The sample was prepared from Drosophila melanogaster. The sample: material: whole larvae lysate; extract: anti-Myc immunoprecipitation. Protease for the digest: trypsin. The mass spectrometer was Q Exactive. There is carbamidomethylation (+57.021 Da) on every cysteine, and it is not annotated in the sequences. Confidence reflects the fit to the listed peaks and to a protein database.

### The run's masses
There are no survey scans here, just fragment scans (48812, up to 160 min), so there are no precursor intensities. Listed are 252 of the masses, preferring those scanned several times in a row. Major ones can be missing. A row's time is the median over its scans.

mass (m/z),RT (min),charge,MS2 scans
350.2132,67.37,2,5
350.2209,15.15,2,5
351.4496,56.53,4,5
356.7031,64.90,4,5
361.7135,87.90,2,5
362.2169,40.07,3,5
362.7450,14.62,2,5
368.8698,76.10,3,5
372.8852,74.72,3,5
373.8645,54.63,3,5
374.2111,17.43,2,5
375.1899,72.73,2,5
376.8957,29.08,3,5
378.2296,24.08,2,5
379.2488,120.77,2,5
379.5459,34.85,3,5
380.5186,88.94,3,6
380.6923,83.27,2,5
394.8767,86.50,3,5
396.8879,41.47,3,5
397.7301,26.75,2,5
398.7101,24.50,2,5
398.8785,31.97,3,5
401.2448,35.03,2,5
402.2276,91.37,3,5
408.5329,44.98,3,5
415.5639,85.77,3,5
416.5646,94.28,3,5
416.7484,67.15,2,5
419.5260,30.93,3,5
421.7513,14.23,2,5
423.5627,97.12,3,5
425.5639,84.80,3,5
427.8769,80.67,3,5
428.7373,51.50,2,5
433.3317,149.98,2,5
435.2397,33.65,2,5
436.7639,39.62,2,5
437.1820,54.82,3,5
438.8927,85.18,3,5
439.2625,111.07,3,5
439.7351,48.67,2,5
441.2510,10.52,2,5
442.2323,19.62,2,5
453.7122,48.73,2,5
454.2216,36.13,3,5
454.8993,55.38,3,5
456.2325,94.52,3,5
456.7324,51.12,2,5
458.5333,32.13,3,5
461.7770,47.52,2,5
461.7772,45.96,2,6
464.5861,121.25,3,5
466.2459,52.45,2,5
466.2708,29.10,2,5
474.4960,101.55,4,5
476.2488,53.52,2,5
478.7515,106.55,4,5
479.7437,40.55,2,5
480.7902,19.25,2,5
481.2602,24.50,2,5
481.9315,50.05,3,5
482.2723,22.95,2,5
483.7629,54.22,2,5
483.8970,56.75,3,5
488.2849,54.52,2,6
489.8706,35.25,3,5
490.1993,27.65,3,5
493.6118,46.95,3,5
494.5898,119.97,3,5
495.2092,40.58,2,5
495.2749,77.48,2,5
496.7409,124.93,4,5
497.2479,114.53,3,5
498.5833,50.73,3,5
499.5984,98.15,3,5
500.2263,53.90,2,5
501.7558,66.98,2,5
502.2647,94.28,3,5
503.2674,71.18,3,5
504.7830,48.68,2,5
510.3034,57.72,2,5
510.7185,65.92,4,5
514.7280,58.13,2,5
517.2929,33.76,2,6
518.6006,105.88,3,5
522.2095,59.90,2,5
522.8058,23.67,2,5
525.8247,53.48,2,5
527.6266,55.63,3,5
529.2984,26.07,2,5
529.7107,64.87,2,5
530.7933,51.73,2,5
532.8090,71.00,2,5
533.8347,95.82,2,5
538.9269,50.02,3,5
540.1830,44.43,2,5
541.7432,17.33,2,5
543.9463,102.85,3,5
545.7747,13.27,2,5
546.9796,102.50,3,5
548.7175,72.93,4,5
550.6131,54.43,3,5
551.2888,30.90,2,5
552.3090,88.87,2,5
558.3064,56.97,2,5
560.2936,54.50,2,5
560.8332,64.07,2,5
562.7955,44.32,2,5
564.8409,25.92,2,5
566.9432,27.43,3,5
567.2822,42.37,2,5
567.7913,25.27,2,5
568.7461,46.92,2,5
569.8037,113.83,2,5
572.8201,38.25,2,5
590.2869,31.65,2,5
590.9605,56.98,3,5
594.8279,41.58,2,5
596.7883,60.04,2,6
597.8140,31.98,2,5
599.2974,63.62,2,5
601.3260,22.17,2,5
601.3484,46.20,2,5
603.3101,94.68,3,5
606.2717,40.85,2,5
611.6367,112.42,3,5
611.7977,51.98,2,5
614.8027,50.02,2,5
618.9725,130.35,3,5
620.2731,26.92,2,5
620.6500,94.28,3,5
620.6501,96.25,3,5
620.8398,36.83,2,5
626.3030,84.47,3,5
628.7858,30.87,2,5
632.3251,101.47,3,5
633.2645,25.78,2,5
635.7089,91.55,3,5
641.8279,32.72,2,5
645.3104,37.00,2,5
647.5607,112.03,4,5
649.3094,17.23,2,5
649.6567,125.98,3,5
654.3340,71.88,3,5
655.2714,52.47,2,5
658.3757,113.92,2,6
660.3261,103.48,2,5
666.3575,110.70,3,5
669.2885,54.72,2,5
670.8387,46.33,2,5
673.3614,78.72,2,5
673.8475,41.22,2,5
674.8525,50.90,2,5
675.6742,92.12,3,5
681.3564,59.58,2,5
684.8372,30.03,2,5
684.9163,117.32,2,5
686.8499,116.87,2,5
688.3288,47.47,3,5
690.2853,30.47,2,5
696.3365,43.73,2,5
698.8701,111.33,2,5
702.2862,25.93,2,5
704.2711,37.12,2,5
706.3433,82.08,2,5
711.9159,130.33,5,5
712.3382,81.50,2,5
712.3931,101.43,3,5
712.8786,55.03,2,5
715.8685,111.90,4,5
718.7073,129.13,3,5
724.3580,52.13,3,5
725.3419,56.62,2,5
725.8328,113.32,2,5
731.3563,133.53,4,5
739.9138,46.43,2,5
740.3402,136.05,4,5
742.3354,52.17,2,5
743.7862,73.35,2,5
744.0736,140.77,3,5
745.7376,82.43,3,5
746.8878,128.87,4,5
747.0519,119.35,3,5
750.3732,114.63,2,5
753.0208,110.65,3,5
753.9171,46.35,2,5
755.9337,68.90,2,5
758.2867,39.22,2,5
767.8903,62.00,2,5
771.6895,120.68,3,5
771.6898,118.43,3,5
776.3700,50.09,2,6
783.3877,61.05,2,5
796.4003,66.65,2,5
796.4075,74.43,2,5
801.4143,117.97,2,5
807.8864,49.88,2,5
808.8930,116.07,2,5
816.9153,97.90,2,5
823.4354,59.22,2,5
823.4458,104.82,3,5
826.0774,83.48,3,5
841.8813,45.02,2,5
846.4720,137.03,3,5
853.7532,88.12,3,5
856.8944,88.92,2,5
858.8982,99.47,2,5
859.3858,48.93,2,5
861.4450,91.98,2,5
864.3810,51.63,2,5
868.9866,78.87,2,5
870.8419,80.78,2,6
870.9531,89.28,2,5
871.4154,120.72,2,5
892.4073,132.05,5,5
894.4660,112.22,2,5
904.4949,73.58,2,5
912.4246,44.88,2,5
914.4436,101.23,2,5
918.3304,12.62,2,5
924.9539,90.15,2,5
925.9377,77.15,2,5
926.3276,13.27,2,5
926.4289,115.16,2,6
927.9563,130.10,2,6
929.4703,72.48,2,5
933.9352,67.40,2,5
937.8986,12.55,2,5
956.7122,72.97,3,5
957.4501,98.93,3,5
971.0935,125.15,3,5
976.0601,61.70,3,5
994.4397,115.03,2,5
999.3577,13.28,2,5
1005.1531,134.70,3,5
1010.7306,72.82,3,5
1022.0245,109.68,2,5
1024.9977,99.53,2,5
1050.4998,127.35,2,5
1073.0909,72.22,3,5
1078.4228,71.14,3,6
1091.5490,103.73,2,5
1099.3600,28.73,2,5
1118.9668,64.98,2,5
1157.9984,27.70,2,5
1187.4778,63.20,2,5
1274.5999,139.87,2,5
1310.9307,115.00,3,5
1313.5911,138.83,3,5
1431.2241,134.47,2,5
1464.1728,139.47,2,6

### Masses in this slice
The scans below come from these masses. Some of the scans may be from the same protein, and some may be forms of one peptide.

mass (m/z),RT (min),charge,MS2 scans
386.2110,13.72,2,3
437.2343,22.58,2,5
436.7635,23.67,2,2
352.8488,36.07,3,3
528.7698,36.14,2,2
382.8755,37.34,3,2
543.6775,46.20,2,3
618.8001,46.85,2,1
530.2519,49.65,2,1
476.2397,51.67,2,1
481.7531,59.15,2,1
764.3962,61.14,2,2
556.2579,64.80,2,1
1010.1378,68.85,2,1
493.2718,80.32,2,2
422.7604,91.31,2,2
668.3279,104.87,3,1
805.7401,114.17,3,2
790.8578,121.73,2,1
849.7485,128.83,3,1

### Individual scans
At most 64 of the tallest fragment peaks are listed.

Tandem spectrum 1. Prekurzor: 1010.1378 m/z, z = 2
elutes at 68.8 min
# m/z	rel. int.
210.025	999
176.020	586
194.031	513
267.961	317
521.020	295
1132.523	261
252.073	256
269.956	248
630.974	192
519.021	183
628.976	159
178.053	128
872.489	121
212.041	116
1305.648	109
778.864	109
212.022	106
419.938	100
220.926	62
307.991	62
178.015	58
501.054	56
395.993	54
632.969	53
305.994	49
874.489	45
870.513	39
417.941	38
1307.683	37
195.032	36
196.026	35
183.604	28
Peaks accounted for: none made
Likeliest peptide: no confident match

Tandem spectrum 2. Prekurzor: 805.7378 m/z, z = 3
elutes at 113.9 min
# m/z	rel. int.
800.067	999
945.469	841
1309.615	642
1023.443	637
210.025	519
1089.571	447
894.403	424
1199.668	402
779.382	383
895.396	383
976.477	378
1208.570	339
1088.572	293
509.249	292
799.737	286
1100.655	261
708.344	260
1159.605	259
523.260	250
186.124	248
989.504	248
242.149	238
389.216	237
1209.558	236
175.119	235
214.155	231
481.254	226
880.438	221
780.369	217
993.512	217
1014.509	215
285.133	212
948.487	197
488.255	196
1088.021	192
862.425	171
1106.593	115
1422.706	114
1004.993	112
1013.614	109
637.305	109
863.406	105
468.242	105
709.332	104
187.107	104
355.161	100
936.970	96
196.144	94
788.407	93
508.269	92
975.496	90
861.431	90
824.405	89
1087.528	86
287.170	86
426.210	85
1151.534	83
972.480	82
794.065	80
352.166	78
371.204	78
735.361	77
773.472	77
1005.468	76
Peaks accounted for:
- y1 +R, 175.119
- y4 +NYA, 523.260
- y5 +N, 637.305
- y6 +A, 708.344
- y7 +A, 779.382
- y8 +D, 894.403
- y9 +E, 1023.443
- y10 +K, 1151.534
- y11 +G, 1208.570
- y12 +T, 1309.615
- y13 +I, 1422.706
- y17 2+, 945.469
- y19 2+ +FH, 1087.528
- b2 +QL, 242.149
- b3 +F, 389.216
- b7, 880.438
- b8 +L, 993.512
- b9 +I, 1106.593
- y17-NH3 2+, 936.970
- y18-H2O 2+, 1004.993
- y18-NH3 2+, 1005.468
- b3-H2O, 371.204
- b4-H2O, 508.269
- b4-NH3, 509.249
- b7-H2O, 862.425
- b7-NH3, 863.406
- b8-H2O, 975.496
- b8-NH3, 976.477
- b8-H2O 2+, 488.255
- b9-H2O, 1088.572
- b9-NH3, 1089.571
- a2, 214.155
- precursor-H2O 3+, 799.737
- precursor-NH3 3+, 800.067
- internal-GK, 186.124
- internal-FH, 285.133
- internal-TGK, 287.170
- internal-PEQ, 355.161
- internal-PEQL, 468.242
- y19 2+ isotope, 1088.021
Likeliest peptide: QLFHPEQLITGKEDAANNYAR
P(correct): 0.99
Alternatives: none

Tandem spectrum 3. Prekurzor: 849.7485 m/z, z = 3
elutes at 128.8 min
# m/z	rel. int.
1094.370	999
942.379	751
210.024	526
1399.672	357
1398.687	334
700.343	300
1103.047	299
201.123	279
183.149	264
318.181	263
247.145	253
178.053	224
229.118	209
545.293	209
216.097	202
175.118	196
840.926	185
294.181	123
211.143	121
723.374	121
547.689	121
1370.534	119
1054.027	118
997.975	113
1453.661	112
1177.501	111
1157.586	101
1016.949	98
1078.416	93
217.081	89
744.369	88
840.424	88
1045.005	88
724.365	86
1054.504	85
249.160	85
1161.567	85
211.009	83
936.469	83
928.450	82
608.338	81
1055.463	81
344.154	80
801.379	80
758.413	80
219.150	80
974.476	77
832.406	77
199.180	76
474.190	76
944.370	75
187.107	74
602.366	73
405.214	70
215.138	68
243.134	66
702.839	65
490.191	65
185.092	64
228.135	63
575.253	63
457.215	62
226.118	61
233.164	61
Peaks accounted for: none made
Likeliest peptide: none found

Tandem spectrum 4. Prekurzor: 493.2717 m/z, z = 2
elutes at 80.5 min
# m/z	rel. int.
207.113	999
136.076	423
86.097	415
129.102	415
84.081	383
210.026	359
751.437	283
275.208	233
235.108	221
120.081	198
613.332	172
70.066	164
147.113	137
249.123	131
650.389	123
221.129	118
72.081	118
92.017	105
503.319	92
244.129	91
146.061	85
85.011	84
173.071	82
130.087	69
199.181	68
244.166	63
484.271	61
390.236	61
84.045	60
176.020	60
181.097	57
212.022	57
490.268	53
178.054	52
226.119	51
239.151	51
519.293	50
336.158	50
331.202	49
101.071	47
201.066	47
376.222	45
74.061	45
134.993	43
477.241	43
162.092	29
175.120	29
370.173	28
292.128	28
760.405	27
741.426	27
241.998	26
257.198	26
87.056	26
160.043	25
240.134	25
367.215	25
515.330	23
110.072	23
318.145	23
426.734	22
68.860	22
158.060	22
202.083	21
Peaks accounted for:
- y1 +K, 147.113
- y2 +K, 275.208
- y3 +D, 390.236
- y4 +L, 503.319
- y5 +F, 650.389
- y6 +T, 751.437
- y6 2+, 376.222
- b2 +SF, 235.108
- b3 +T, 336.158
- y1-H2O, 129.102
- y1-NH3, 130.087
- y2-H2O, 257.198
- y6-H2O 2+, 367.215
- b3-H2O, 318.145
- a2, 207.113
- precursor-H2O 2+, 484.271
- internal-FT-CO, 221.129
- internal-DK, 244.129
- internal-FT, 249.123
- T immonium, 74.061
- K-NH3 immonium, 84.081
- L/I immonium, 86.097
- F immonium, 120.081
Likeliest peptide: SFTFLDKK
P(correct): 0.99
Alternatives: none

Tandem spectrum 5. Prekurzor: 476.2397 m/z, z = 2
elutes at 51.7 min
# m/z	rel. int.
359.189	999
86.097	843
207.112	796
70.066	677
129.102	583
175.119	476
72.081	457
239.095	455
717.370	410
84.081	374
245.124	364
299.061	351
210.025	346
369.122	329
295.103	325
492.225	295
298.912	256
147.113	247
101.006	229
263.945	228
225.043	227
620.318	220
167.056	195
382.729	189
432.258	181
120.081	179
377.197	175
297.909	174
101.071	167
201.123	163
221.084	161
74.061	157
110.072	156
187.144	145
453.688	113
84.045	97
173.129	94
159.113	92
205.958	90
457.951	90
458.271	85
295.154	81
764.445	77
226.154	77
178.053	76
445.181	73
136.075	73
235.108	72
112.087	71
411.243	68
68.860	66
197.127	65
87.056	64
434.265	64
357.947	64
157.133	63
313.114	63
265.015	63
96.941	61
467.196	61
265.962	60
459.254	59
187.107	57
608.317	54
Peaks accounted for:
- y1 +R, 175.119
- y3 +MA, 377.197
- y4 +D, 492.225
- y5 +K, 620.318
- y6 +P, 717.370
- y6 2+, 359.189
- b2 +SF, 235.108
- a2, 207.112
- P immonium, 70.066
- K-NH3 immonium, 84.081
- R-NH3 immonium, 112.087
- F immonium, 120.081
Likeliest peptide: SFPKDMAR
P(correct): 0.98
Alternatives: none

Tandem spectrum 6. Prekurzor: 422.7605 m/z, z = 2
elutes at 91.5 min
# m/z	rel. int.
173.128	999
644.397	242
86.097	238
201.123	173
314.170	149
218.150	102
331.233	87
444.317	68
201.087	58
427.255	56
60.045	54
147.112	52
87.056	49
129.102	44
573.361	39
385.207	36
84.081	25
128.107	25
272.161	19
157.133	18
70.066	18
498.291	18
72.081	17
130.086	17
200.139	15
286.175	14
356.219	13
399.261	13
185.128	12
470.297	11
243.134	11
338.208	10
Peaks accounted for:
- y1 +K, 147.112
- y2 +A, 218.150
- y3 +L, 331.233
- y4 +I, 444.317
- y5 +E, 573.361
- y6 +A, 644.397
- b2 +SL, 201.123
- b3 +A, 272.161
- y1-H2O, 129.102
- y1-NH3, 130.086
- y2-H2O, 200.139
- a1, 60.045
- a2, 173.128
- internal-LA-CO, 157.133
- internal-LA, 185.128
- internal-AE, 201.087
- internal-EI, 243.134
- internal-LAE, 314.170
- internal-EIL-H2O, 338.208
- internal-EIL, 356.219
- internal-LAEI, 427.255
- K-NH3 immonium, 84.081
- L/I immonium, 86.097
Likeliest peptide: SLAEILAK
P(correct): 0.95
Alternatives: none

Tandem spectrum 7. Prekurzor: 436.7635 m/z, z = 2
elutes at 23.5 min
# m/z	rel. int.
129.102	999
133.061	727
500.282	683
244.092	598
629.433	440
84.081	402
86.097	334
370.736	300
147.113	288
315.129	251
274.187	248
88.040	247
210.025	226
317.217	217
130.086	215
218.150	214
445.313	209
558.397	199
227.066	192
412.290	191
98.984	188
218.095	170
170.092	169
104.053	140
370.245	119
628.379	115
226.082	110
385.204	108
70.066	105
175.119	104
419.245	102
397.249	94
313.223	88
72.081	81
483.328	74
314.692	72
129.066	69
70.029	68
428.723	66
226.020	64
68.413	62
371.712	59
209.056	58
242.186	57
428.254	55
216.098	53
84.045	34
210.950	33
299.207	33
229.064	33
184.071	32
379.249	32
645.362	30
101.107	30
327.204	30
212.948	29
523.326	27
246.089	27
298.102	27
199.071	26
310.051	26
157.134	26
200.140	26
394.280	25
Peaks accounted for:
- y1 +K, 147.113
- y2 +A, 218.150
- y3 +V, 317.217
- y4 +K, 445.313
- y5 +I, 558.397
- y6 +A, 629.433
- y7 2+ +Q, 379.249
- b2 +DQ, 244.092
- b3 +A, 315.129
- y1-H2O, 129.102
- y1-NH3, 130.086
- y2-H2O, 200.140
- y3-H2O, 299.207
- y7-NH3 2+, 370.736
- b2-H2O, 226.082
- b2-NH3, 227.066
- b3-NH3, 298.102
- a1, 88.040
- a2, 216.098
- precursor-NH3 2+, 428.254
- internal-AIK, 313.223
- internal-AIKV, 412.290
- V immonium, 72.081
- Q-NH3 immonium, 84.045
- K-NH3 immonium, 84.081
- L/I immonium, 86.097
- K immonium, 101.107
Likeliest peptide: DQAIKVAK
P(correct): 0.99
Alternatives: none

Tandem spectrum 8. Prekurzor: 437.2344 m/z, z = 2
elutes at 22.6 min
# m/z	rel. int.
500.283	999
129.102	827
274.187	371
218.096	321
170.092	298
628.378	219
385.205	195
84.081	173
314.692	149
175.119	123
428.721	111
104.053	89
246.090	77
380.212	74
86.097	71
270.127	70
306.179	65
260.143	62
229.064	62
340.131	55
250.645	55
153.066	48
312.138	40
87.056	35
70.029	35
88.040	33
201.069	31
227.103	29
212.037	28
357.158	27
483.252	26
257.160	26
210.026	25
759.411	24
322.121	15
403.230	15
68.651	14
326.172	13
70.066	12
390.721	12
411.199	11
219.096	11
Peaks accounted for:
- y1 +R, 175.119
- y2 +V, 274.187
- y3 +E, 403.230
- y4 +P, 500.283
- y4 2+, 250.645
- y5 +K, 628.378
- y5 2+, 314.692
- y6 +M, 759.411
- y6 2+, 380.212
- b2 +NM, 246.090
- y2-NH3, 257.160
- y4-NH3, 483.252
- y5-NH3 2+, 306.179
- b2-NH3, 229.064
- b3-NH3, 357.158
- a1, 87.056
- a2, 218.096
- precursor-NH3 2+, 428.721
- internal-PE, 227.103
- internal-MK, 260.143
- internal-PEV, 326.172
- P immonium, 70.066
- K-NH3 immonium, 84.081
- M immonium, 104.053
Likeliest peptide: NMKPEVR
P(correct): 0.99
Alternatives: none

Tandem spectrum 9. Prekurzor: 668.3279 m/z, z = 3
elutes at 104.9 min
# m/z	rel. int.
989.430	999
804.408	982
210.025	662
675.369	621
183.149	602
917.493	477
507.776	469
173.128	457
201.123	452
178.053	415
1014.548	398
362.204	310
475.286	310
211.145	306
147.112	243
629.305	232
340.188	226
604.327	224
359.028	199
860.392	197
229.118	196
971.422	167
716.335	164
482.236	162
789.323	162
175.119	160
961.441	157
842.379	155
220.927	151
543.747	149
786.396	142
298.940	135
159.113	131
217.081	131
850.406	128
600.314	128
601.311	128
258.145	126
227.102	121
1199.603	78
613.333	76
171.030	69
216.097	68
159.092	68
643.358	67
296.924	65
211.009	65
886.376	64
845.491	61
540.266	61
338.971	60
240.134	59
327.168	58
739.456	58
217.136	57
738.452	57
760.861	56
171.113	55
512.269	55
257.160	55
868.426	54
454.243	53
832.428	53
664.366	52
Peaks accounted for:
- y1 +K, 147.112
- y3 +SQ, 362.204
- y4 +L, 475.286
- y5 +E, 604.327
- y6 +A, 675.369
- y7 +E, 804.408
- y8 +L, 917.493
- y9 +P, 1014.548
- y9 2+, 507.776
- b2 +SL, 201.123
- b5 +SGH, 482.236
- b6 +F, 629.305
- b7 +S, 716.335
- b9 +SG, 860.392
- b10 +E, 989.430
- b11 2+ +P, 543.747
- y2-H2O, 257.160
- y2-NH3, 258.145
- y7-H2O, 786.396
- b4-H2O, 327.168
- b9-H2O, 842.379
- b10-H2O, 971.422
- a2, 173.128
- a5, 454.243
- a6, 601.311
- a10, 961.441
- internal-PL-CO, 183.149
- internal-PL, 211.145
- internal-SQ, 216.097
- internal-EP, 227.102
- internal-EPL, 340.188
- internal-PLEAE, 540.266
Likeliest peptide: SLSGHFSSGEPLEAELSQK
P(correct): 0.99
Alternatives: none

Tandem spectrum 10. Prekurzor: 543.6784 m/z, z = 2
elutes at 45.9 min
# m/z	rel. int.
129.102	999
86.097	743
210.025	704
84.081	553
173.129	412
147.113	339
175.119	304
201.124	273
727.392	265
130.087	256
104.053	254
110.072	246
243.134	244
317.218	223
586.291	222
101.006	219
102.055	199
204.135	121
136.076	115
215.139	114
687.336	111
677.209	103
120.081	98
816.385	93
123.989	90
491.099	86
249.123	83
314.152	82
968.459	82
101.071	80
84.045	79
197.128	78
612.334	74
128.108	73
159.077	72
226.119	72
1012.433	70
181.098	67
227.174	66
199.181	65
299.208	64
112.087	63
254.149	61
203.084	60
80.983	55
Peaks accounted for: none made
Likeliest peptide: unassigned

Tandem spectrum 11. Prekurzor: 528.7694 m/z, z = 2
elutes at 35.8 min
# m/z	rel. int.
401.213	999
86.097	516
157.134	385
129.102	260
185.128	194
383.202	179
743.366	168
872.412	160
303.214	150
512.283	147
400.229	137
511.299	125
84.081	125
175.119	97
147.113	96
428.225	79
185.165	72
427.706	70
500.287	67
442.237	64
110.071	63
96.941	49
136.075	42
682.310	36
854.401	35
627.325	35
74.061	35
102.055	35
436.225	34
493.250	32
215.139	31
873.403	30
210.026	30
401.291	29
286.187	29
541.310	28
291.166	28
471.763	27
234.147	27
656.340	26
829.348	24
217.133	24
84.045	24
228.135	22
Peaks accounted for:
- y1 +K, 147.113
- y3 +SG, 291.166
- y4 +H, 428.225
- y5 +L, 541.310
- y6 +D, 656.340
- y7 +S, 743.366
- y8 +E, 872.412
- y9 2+ +L, 493.250
- b2 +AL, 185.128
- y1-H2O, 129.102
- y8-H2O, 854.401
- y8-H2O 2+, 427.706
- a2, 157.134
- E-H2O immonium, 84.045
- K-NH3 immonium, 84.081
- L/I immonium, 86.097
- E immonium, 102.055
- H immonium, 110.071
Likeliest peptide: ALESDLHSGK
P(correct): 0.99
Alternatives: none

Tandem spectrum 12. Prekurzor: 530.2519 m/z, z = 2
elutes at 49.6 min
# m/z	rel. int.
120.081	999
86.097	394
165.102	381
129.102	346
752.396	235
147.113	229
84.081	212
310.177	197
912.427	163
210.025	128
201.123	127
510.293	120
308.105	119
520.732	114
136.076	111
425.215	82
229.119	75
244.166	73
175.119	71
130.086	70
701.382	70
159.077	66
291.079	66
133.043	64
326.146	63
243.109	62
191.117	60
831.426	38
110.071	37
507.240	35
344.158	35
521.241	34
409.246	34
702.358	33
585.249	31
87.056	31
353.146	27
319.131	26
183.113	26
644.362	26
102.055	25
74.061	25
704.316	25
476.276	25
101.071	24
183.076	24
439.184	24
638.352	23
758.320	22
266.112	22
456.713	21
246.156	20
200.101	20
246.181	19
Peaks accounted for:
- y1 +K, 147.113
- y2 +Y, 310.177
- y3 +V, 409.246
- y4 +T, 510.293
- y5 +Q, 638.352
- y6 +N, 752.396
- y7 +C, 912.427
- y7 2+, 456.713
- b2 +FC, 308.105
- y1-H2O, 129.102
- y1-NH3, 130.086
- precursor-H2O 2+, 521.241
- internal-TV-H2O, 183.113
- internal-TV, 201.123
- internal-NQ, 243.109
- internal-NQT-H2O, 326.146
- internal-NQT, 344.158
- T immonium, 74.061
- K-NH3 immonium, 84.081
- N immonium, 87.056
- Q immonium, 101.071
- F immonium, 120.081
- C(cam) immonium, 133.043
- Y immonium, 136.076
Likeliest peptide: FCNQTVYK
P(correct): 0.99
Alternatives: none

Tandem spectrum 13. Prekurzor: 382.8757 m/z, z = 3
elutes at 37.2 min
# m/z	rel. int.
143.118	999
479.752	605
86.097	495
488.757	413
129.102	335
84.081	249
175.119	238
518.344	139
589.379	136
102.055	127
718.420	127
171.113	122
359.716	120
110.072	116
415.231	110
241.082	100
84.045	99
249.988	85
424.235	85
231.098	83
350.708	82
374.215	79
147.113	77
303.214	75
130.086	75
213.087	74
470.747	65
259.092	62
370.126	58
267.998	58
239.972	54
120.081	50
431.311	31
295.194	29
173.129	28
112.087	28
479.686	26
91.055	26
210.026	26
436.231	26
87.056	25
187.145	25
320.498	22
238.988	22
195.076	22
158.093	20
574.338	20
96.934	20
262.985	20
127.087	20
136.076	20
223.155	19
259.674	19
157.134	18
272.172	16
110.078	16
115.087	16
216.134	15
Peaks accounted for:
- y1 +R, 175.119
- y2 +K, 303.214
- y3 +K, 431.311
- y4 +S, 518.344
- y4 2+, 259.674
- y5 +A, 589.379
- y5 2+, 295.194
- y6 +E, 718.420
- y6 2+, 359.716
- y7 2+ +E, 424.235
- y8 2+ +E, 488.757
- b2 +GI, 171.113
- y1-NH3, 158.093
- y6-H2O 2+, 350.708
- y7-H2O 2+, 415.231
- y8-H2O 2+, 479.752
- a2, 143.118
- internal-SK, 216.134
- internal-EE-CO, 231.098
- internal-EE-H2O, 241.082
- internal-EE, 259.092
- E-H2O immonium, 84.045
- K-NH3 immonium, 84.081
- L/I immonium, 86.097
- E immonium, 102.055
- R-NH3 immonium, 112.087
Likeliest peptide: GIEEEASKKR
P(correct): 0.99
Alternatives: none

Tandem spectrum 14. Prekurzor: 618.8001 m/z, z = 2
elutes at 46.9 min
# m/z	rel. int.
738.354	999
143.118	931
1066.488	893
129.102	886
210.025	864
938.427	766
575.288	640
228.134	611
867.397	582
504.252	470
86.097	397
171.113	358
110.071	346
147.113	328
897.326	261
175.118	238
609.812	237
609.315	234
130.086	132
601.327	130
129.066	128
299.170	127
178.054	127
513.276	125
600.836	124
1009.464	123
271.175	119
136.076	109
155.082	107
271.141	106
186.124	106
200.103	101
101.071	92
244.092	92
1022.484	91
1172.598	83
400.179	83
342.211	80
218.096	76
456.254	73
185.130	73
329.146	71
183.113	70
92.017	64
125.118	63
Peaks accounted for:
- y1 +R, 175.118
- y5, 504.252
- y6 +A, 575.288
- y7 +Y, 738.354
- y8 +E, 867.397
- y9 +A, 938.427
- y10 +A, 1009.464
- y11 +G, 1066.488
- b2 +AV, 171.113
- b3 +G, 228.134
- b4 +A, 299.170
- a2, 143.118
- a4, 271.175
- internal-GA, 129.066
- internal-GAA, 200.103
- internal-GAAE, 329.146
- Q immonium, 101.071
- Y immonium, 136.076
Likeliest peptide: AVGAAEYAGSQGR
P(correct): 0.99
Alternatives: none

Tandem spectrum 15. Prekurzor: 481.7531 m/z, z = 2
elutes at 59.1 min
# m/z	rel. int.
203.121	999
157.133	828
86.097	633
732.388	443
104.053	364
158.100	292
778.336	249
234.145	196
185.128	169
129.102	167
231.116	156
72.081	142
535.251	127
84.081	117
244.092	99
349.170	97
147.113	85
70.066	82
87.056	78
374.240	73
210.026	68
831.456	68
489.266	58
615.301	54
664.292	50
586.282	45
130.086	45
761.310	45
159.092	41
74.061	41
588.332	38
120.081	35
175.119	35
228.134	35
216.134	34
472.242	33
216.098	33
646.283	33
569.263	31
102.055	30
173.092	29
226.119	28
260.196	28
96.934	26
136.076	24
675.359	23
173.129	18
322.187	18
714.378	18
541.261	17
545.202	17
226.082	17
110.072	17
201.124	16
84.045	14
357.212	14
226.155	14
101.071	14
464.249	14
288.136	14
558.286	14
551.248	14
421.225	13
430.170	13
Peaks accounted for:
- y1 +K, 147.113
- y2 +L, 260.196
- y3 +N, 374.240
- y4 +D, 489.266
- y5 +V, 588.332
- y6 +S, 675.359
- y7 +G, 732.388
- y8 +V, 831.456
- b2 +MV, 231.116
- b3 +G, 288.136
- y1-H2O, 129.102
- y1-NH3, 130.086
- y3-NH3, 357.212
- y4-NH3, 472.242
- y7-H2O, 714.378
- a2, 203.121
- internal-NL, 228.134
- V immonium, 72.081
- K-NH3 immonium, 84.081
- L/I immonium, 86.097
- N immonium, 87.056
- M immonium, 104.053
Likeliest peptide: MVGSVDNLK
P(correct): 0.99
Alternatives: none
Probable second peptide in the scan: ALNEWDSK (2+, m/z 481.73): b2 185.128, y2 234.145, y3 349.170, y4 535.251, y5 664.292, y6 778.336

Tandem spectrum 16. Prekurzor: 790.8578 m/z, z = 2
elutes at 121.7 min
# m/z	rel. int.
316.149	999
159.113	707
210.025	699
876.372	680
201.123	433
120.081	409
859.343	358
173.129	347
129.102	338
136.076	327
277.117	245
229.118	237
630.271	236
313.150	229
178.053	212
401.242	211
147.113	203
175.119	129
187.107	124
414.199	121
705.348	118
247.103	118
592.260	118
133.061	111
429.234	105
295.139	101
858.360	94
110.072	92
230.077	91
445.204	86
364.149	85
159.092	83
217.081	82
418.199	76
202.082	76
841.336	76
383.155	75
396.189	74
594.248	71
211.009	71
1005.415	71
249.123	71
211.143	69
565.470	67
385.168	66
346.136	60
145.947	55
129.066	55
Peaks accounted for:
- y1 +N, 133.061
- y2 +N, 247.103
- y8, 876.372
- y9 +E, 1005.415
- b2 +SL, 201.123
- b3 +D, 316.149
- b4 +I, 429.234
- b6 +FE, 705.348
- y2-NH3, 230.077
- y8-H2O, 858.360
- y8-NH3, 859.343
- a2, 173.129
- a4, 401.242
- internal-TD, 217.081
- internal-LD, 229.118
- internal-FE-CO, 249.123
- internal-FE, 277.117
- internal-PSQ-H2O, 295.139
- internal-PSQ, 313.150
- internal-PSQT, 414.199
- internal-PSQTTD, 630.271
- F immonium, 120.081
Likeliest peptide: SLDIFEPSQTTDNN
P(correct): 0.99
Alternatives: none

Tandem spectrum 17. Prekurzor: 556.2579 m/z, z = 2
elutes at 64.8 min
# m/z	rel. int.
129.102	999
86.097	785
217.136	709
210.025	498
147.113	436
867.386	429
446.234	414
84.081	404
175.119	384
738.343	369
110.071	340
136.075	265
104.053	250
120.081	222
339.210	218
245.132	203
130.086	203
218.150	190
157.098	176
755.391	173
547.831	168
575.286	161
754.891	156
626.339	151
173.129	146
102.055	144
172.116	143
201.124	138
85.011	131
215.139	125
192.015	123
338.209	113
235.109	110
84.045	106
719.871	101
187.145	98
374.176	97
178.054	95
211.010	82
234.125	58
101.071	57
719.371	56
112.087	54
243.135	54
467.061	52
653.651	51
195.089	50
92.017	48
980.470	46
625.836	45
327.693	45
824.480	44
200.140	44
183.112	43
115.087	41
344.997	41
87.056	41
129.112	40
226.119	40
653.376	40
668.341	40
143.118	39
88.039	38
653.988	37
Peaks accounted for:
- y1 +R, 175.119
- y4 +PSS, 446.234
- y5 +E, 575.286
- y6 +Y, 738.343
- y7 +E, 867.386
- y8 +L, 980.470
- b2 +ML, 245.132
- b3 +E, 374.176
- a2, 217.136
- E-H2O immonium, 84.045
- L/I immonium, 86.097
- E immonium, 102.055
- M immonium, 104.053
- R-NH3 immonium, 112.087
- Y immonium, 136.075
Likeliest peptide: MLEYEPSSR
P(correct): 0.99
Alternatives: none

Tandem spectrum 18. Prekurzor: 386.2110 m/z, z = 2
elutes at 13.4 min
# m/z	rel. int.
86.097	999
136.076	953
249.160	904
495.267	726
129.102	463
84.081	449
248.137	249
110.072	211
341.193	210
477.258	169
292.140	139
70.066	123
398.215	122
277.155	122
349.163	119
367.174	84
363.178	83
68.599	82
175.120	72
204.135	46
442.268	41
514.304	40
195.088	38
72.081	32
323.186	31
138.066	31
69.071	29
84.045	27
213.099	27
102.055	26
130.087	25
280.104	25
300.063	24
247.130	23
Peaks accounted for:
- y2 +GK, 204.135
- y3 +H, 341.193
- y4 +G, 398.215
- y5 +P, 495.267
- y5 2+, 248.137
- b2 +IY, 277.155
- y1-H2O, 129.102
- y1-NH3, 130.087
- a2, 249.160
- internal-GH, 195.088
- internal-PGH, 292.140
- internal-PGHG, 349.163
- P immonium, 70.066
- K-NH3 immonium, 84.081
- L/I immonium, 86.097
- H immonium, 110.072
- Y immonium, 136.076
Likeliest peptide: IYPGHGK
P(correct): 0.95
Alternatives: none

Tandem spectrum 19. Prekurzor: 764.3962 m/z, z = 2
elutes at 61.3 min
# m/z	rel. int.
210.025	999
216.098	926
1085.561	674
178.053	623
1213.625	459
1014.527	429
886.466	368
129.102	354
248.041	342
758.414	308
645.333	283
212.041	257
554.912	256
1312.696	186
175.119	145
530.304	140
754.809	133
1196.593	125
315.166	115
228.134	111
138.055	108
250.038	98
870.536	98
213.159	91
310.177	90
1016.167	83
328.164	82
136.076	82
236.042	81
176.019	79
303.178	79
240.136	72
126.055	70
Peaks accounted for:
- y1 +R, 175.119
- y2 +Q, 303.178
- y4 +QV, 530.304
- y5 +D, 645.333
- y6 +L, 758.414
- y7 +Q, 886.466
- y8 +Q, 1014.527
- y9 +A, 1085.561
- y10 +Q, 1213.625
- y11 +V, 1312.696
- b2 +SQ, 216.098
- b3 +V, 315.166
- y10-NH3, 1196.593
- internal-QV, 228.134
- internal-QAQ, 328.164
Likeliest peptide: SQVQAQQLDQVQR
P(correct): 0.99
Alternatives: none

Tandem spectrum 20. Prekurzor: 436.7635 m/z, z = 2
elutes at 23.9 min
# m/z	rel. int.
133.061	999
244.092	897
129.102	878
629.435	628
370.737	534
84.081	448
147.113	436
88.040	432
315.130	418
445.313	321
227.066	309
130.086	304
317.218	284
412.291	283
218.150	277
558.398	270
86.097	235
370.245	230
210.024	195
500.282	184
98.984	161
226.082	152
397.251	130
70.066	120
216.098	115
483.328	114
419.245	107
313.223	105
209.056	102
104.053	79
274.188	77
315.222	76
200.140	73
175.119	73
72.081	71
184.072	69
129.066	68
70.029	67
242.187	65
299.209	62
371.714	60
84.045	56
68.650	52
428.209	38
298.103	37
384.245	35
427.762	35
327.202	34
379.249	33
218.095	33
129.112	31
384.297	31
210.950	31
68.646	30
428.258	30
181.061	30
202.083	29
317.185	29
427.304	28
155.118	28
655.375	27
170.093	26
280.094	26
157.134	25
Same precursor as scan 7 and at about the same time. The peaks in common include that scan's b3, y1, y2, y3, y4, y5, y6 and y7 2+.
Peaks accounted for:
- y1 +K, 147.113
- y2 +A, 218.150
- y3 +V, 317.218
- y4 +K, 445.313
- y5 +I, 558.398
- y6 +A, 629.435
- y6 2+, 315.222
- y7 2+ +Q, 379.249
- b2 +DQ, 244.092
- b3 +A, 315.130
- b4 +I, 428.209
- b6 +KV, 655.375
- y1-H2O, 129.102
- y1-NH3, 130.086
- y2-H2O, 200.140
- y3-H2O, 299.209
- y4-H2O, 427.304
- y7-NH3 2+, 370.737
- b2-H2O, 226.082
- b2-NH3, 227.066
- b3-NH3, 298.103
- a1, 88.040
- a2, 216.098
- precursor-H2O 2+, 427.762
- internal-IK, 242.187
- internal-AIK, 313.223
- internal-AIKV, 412.291
- V immonium, 72.081
- Q-NH3 immonium, 84.045
- K-NH3 immonium, 84.081
- L/I immonium, 86.097
Likeliest peptide: DQAIKVAK
P(correct): 0.99
Alternatives: none

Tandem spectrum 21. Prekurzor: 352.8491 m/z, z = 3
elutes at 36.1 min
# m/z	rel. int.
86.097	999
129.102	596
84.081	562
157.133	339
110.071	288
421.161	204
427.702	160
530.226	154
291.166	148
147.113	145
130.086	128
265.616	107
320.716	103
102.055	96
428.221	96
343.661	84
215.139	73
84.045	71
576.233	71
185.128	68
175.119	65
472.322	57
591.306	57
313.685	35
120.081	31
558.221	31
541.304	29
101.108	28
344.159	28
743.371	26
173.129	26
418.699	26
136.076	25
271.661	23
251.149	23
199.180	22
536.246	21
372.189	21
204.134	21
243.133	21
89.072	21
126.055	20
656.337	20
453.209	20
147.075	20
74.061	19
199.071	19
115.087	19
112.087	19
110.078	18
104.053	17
Same neutral mass as scan 11, in a different charge state and at about the same time. Shared peaks include that scan's b2, y1, y3, y4, y5, y6 and y7.
Peaks accounted for:
- y1 +K, 147.113
- y1 2+, 74.061
- y2 +G, 204.134
- y3 +S, 291.166
- y4 +H, 428.221
- y5 +L, 541.304
- y6 +D, 656.337
- y7 +S, 743.371
- y7 2+, 372.189
- b2 +AL, 185.128
- y1-H2O, 129.102
- y1-NH3, 130.086
- y8-H2O 2+, 427.702
- a2, 157.133
- internal-LE-CO, 215.139
- internal-LE, 243.133
- internal-LH, 251.149
- internal-SDLH, 453.209
- E-H2O immonium, 84.045
- K-NH3 immonium, 84.081
- L/I immonium, 86.097
- K immonium, 101.108
- E immonium, 102.055
- H immonium, 110.071
Likeliest peptide: ALESDLHSGK
P(correct): 0.99
Alternatives: none

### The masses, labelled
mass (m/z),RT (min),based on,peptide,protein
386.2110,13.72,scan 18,IYPGHGK,RpL24
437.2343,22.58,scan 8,NMKPEVR,RpL24
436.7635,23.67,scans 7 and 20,DQAIKVAK,RpL24
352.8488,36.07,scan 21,ALESDLHSGK,LD37516p (Q9VC06)
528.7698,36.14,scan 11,ALESDLHSGK,LD37516p (Q9VC06)
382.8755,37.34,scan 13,GIEEEASKKR,RpL24
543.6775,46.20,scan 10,unknown,-
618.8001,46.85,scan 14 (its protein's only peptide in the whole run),AVGAAEYAGSQGR,kz (rests on one peptide)
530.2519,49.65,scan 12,FCNQTVYK,LD37516p (Q9VC06)
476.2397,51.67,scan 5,SFPKDMAR,RpS26
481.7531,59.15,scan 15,MVGSVDNLK,LD37516p (Q9VC06)
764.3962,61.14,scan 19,SQVQAQQLDQVQR,"Uncharacterized protein, isoform C (A0A0B4KFB8)"
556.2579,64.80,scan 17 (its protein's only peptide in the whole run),MLEYEPSSR,Doa (rests on one peptide)
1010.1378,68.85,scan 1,unknown,-
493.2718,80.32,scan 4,SFTFLDKK,RpL24
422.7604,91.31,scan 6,SLAEILAK,RpL24
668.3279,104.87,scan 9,SLSGHFSSGEPLEAELSQK,LD37516p (Q9VC06)
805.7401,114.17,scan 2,QLFHPEQLITGKEDAANNYAR,alphaTub84D (or a close relative)
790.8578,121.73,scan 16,SLDIFEPSQTTDNN,LD37516p (Q9VC06)
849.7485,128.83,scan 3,unknown,-

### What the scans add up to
- Scans 4, 6, 7, 8, 13, 18 and 20: 6 peptides of Large ribosomal subunit protein eL24 (RpL24, Q9VJY6). These scans cover residues 13-19, 28-35, 62-71, 86-93, 95-101 and 106-113 of its 155 residues.
- Scans 9, 11, 12, 15, 16 and 21: 5 peptides of LD37516p (Dmel\CG11771, Q9VC06). These scans cover residues 83-92, 148-155, 327-335, 562-580 and 717-730 of its 730 residues.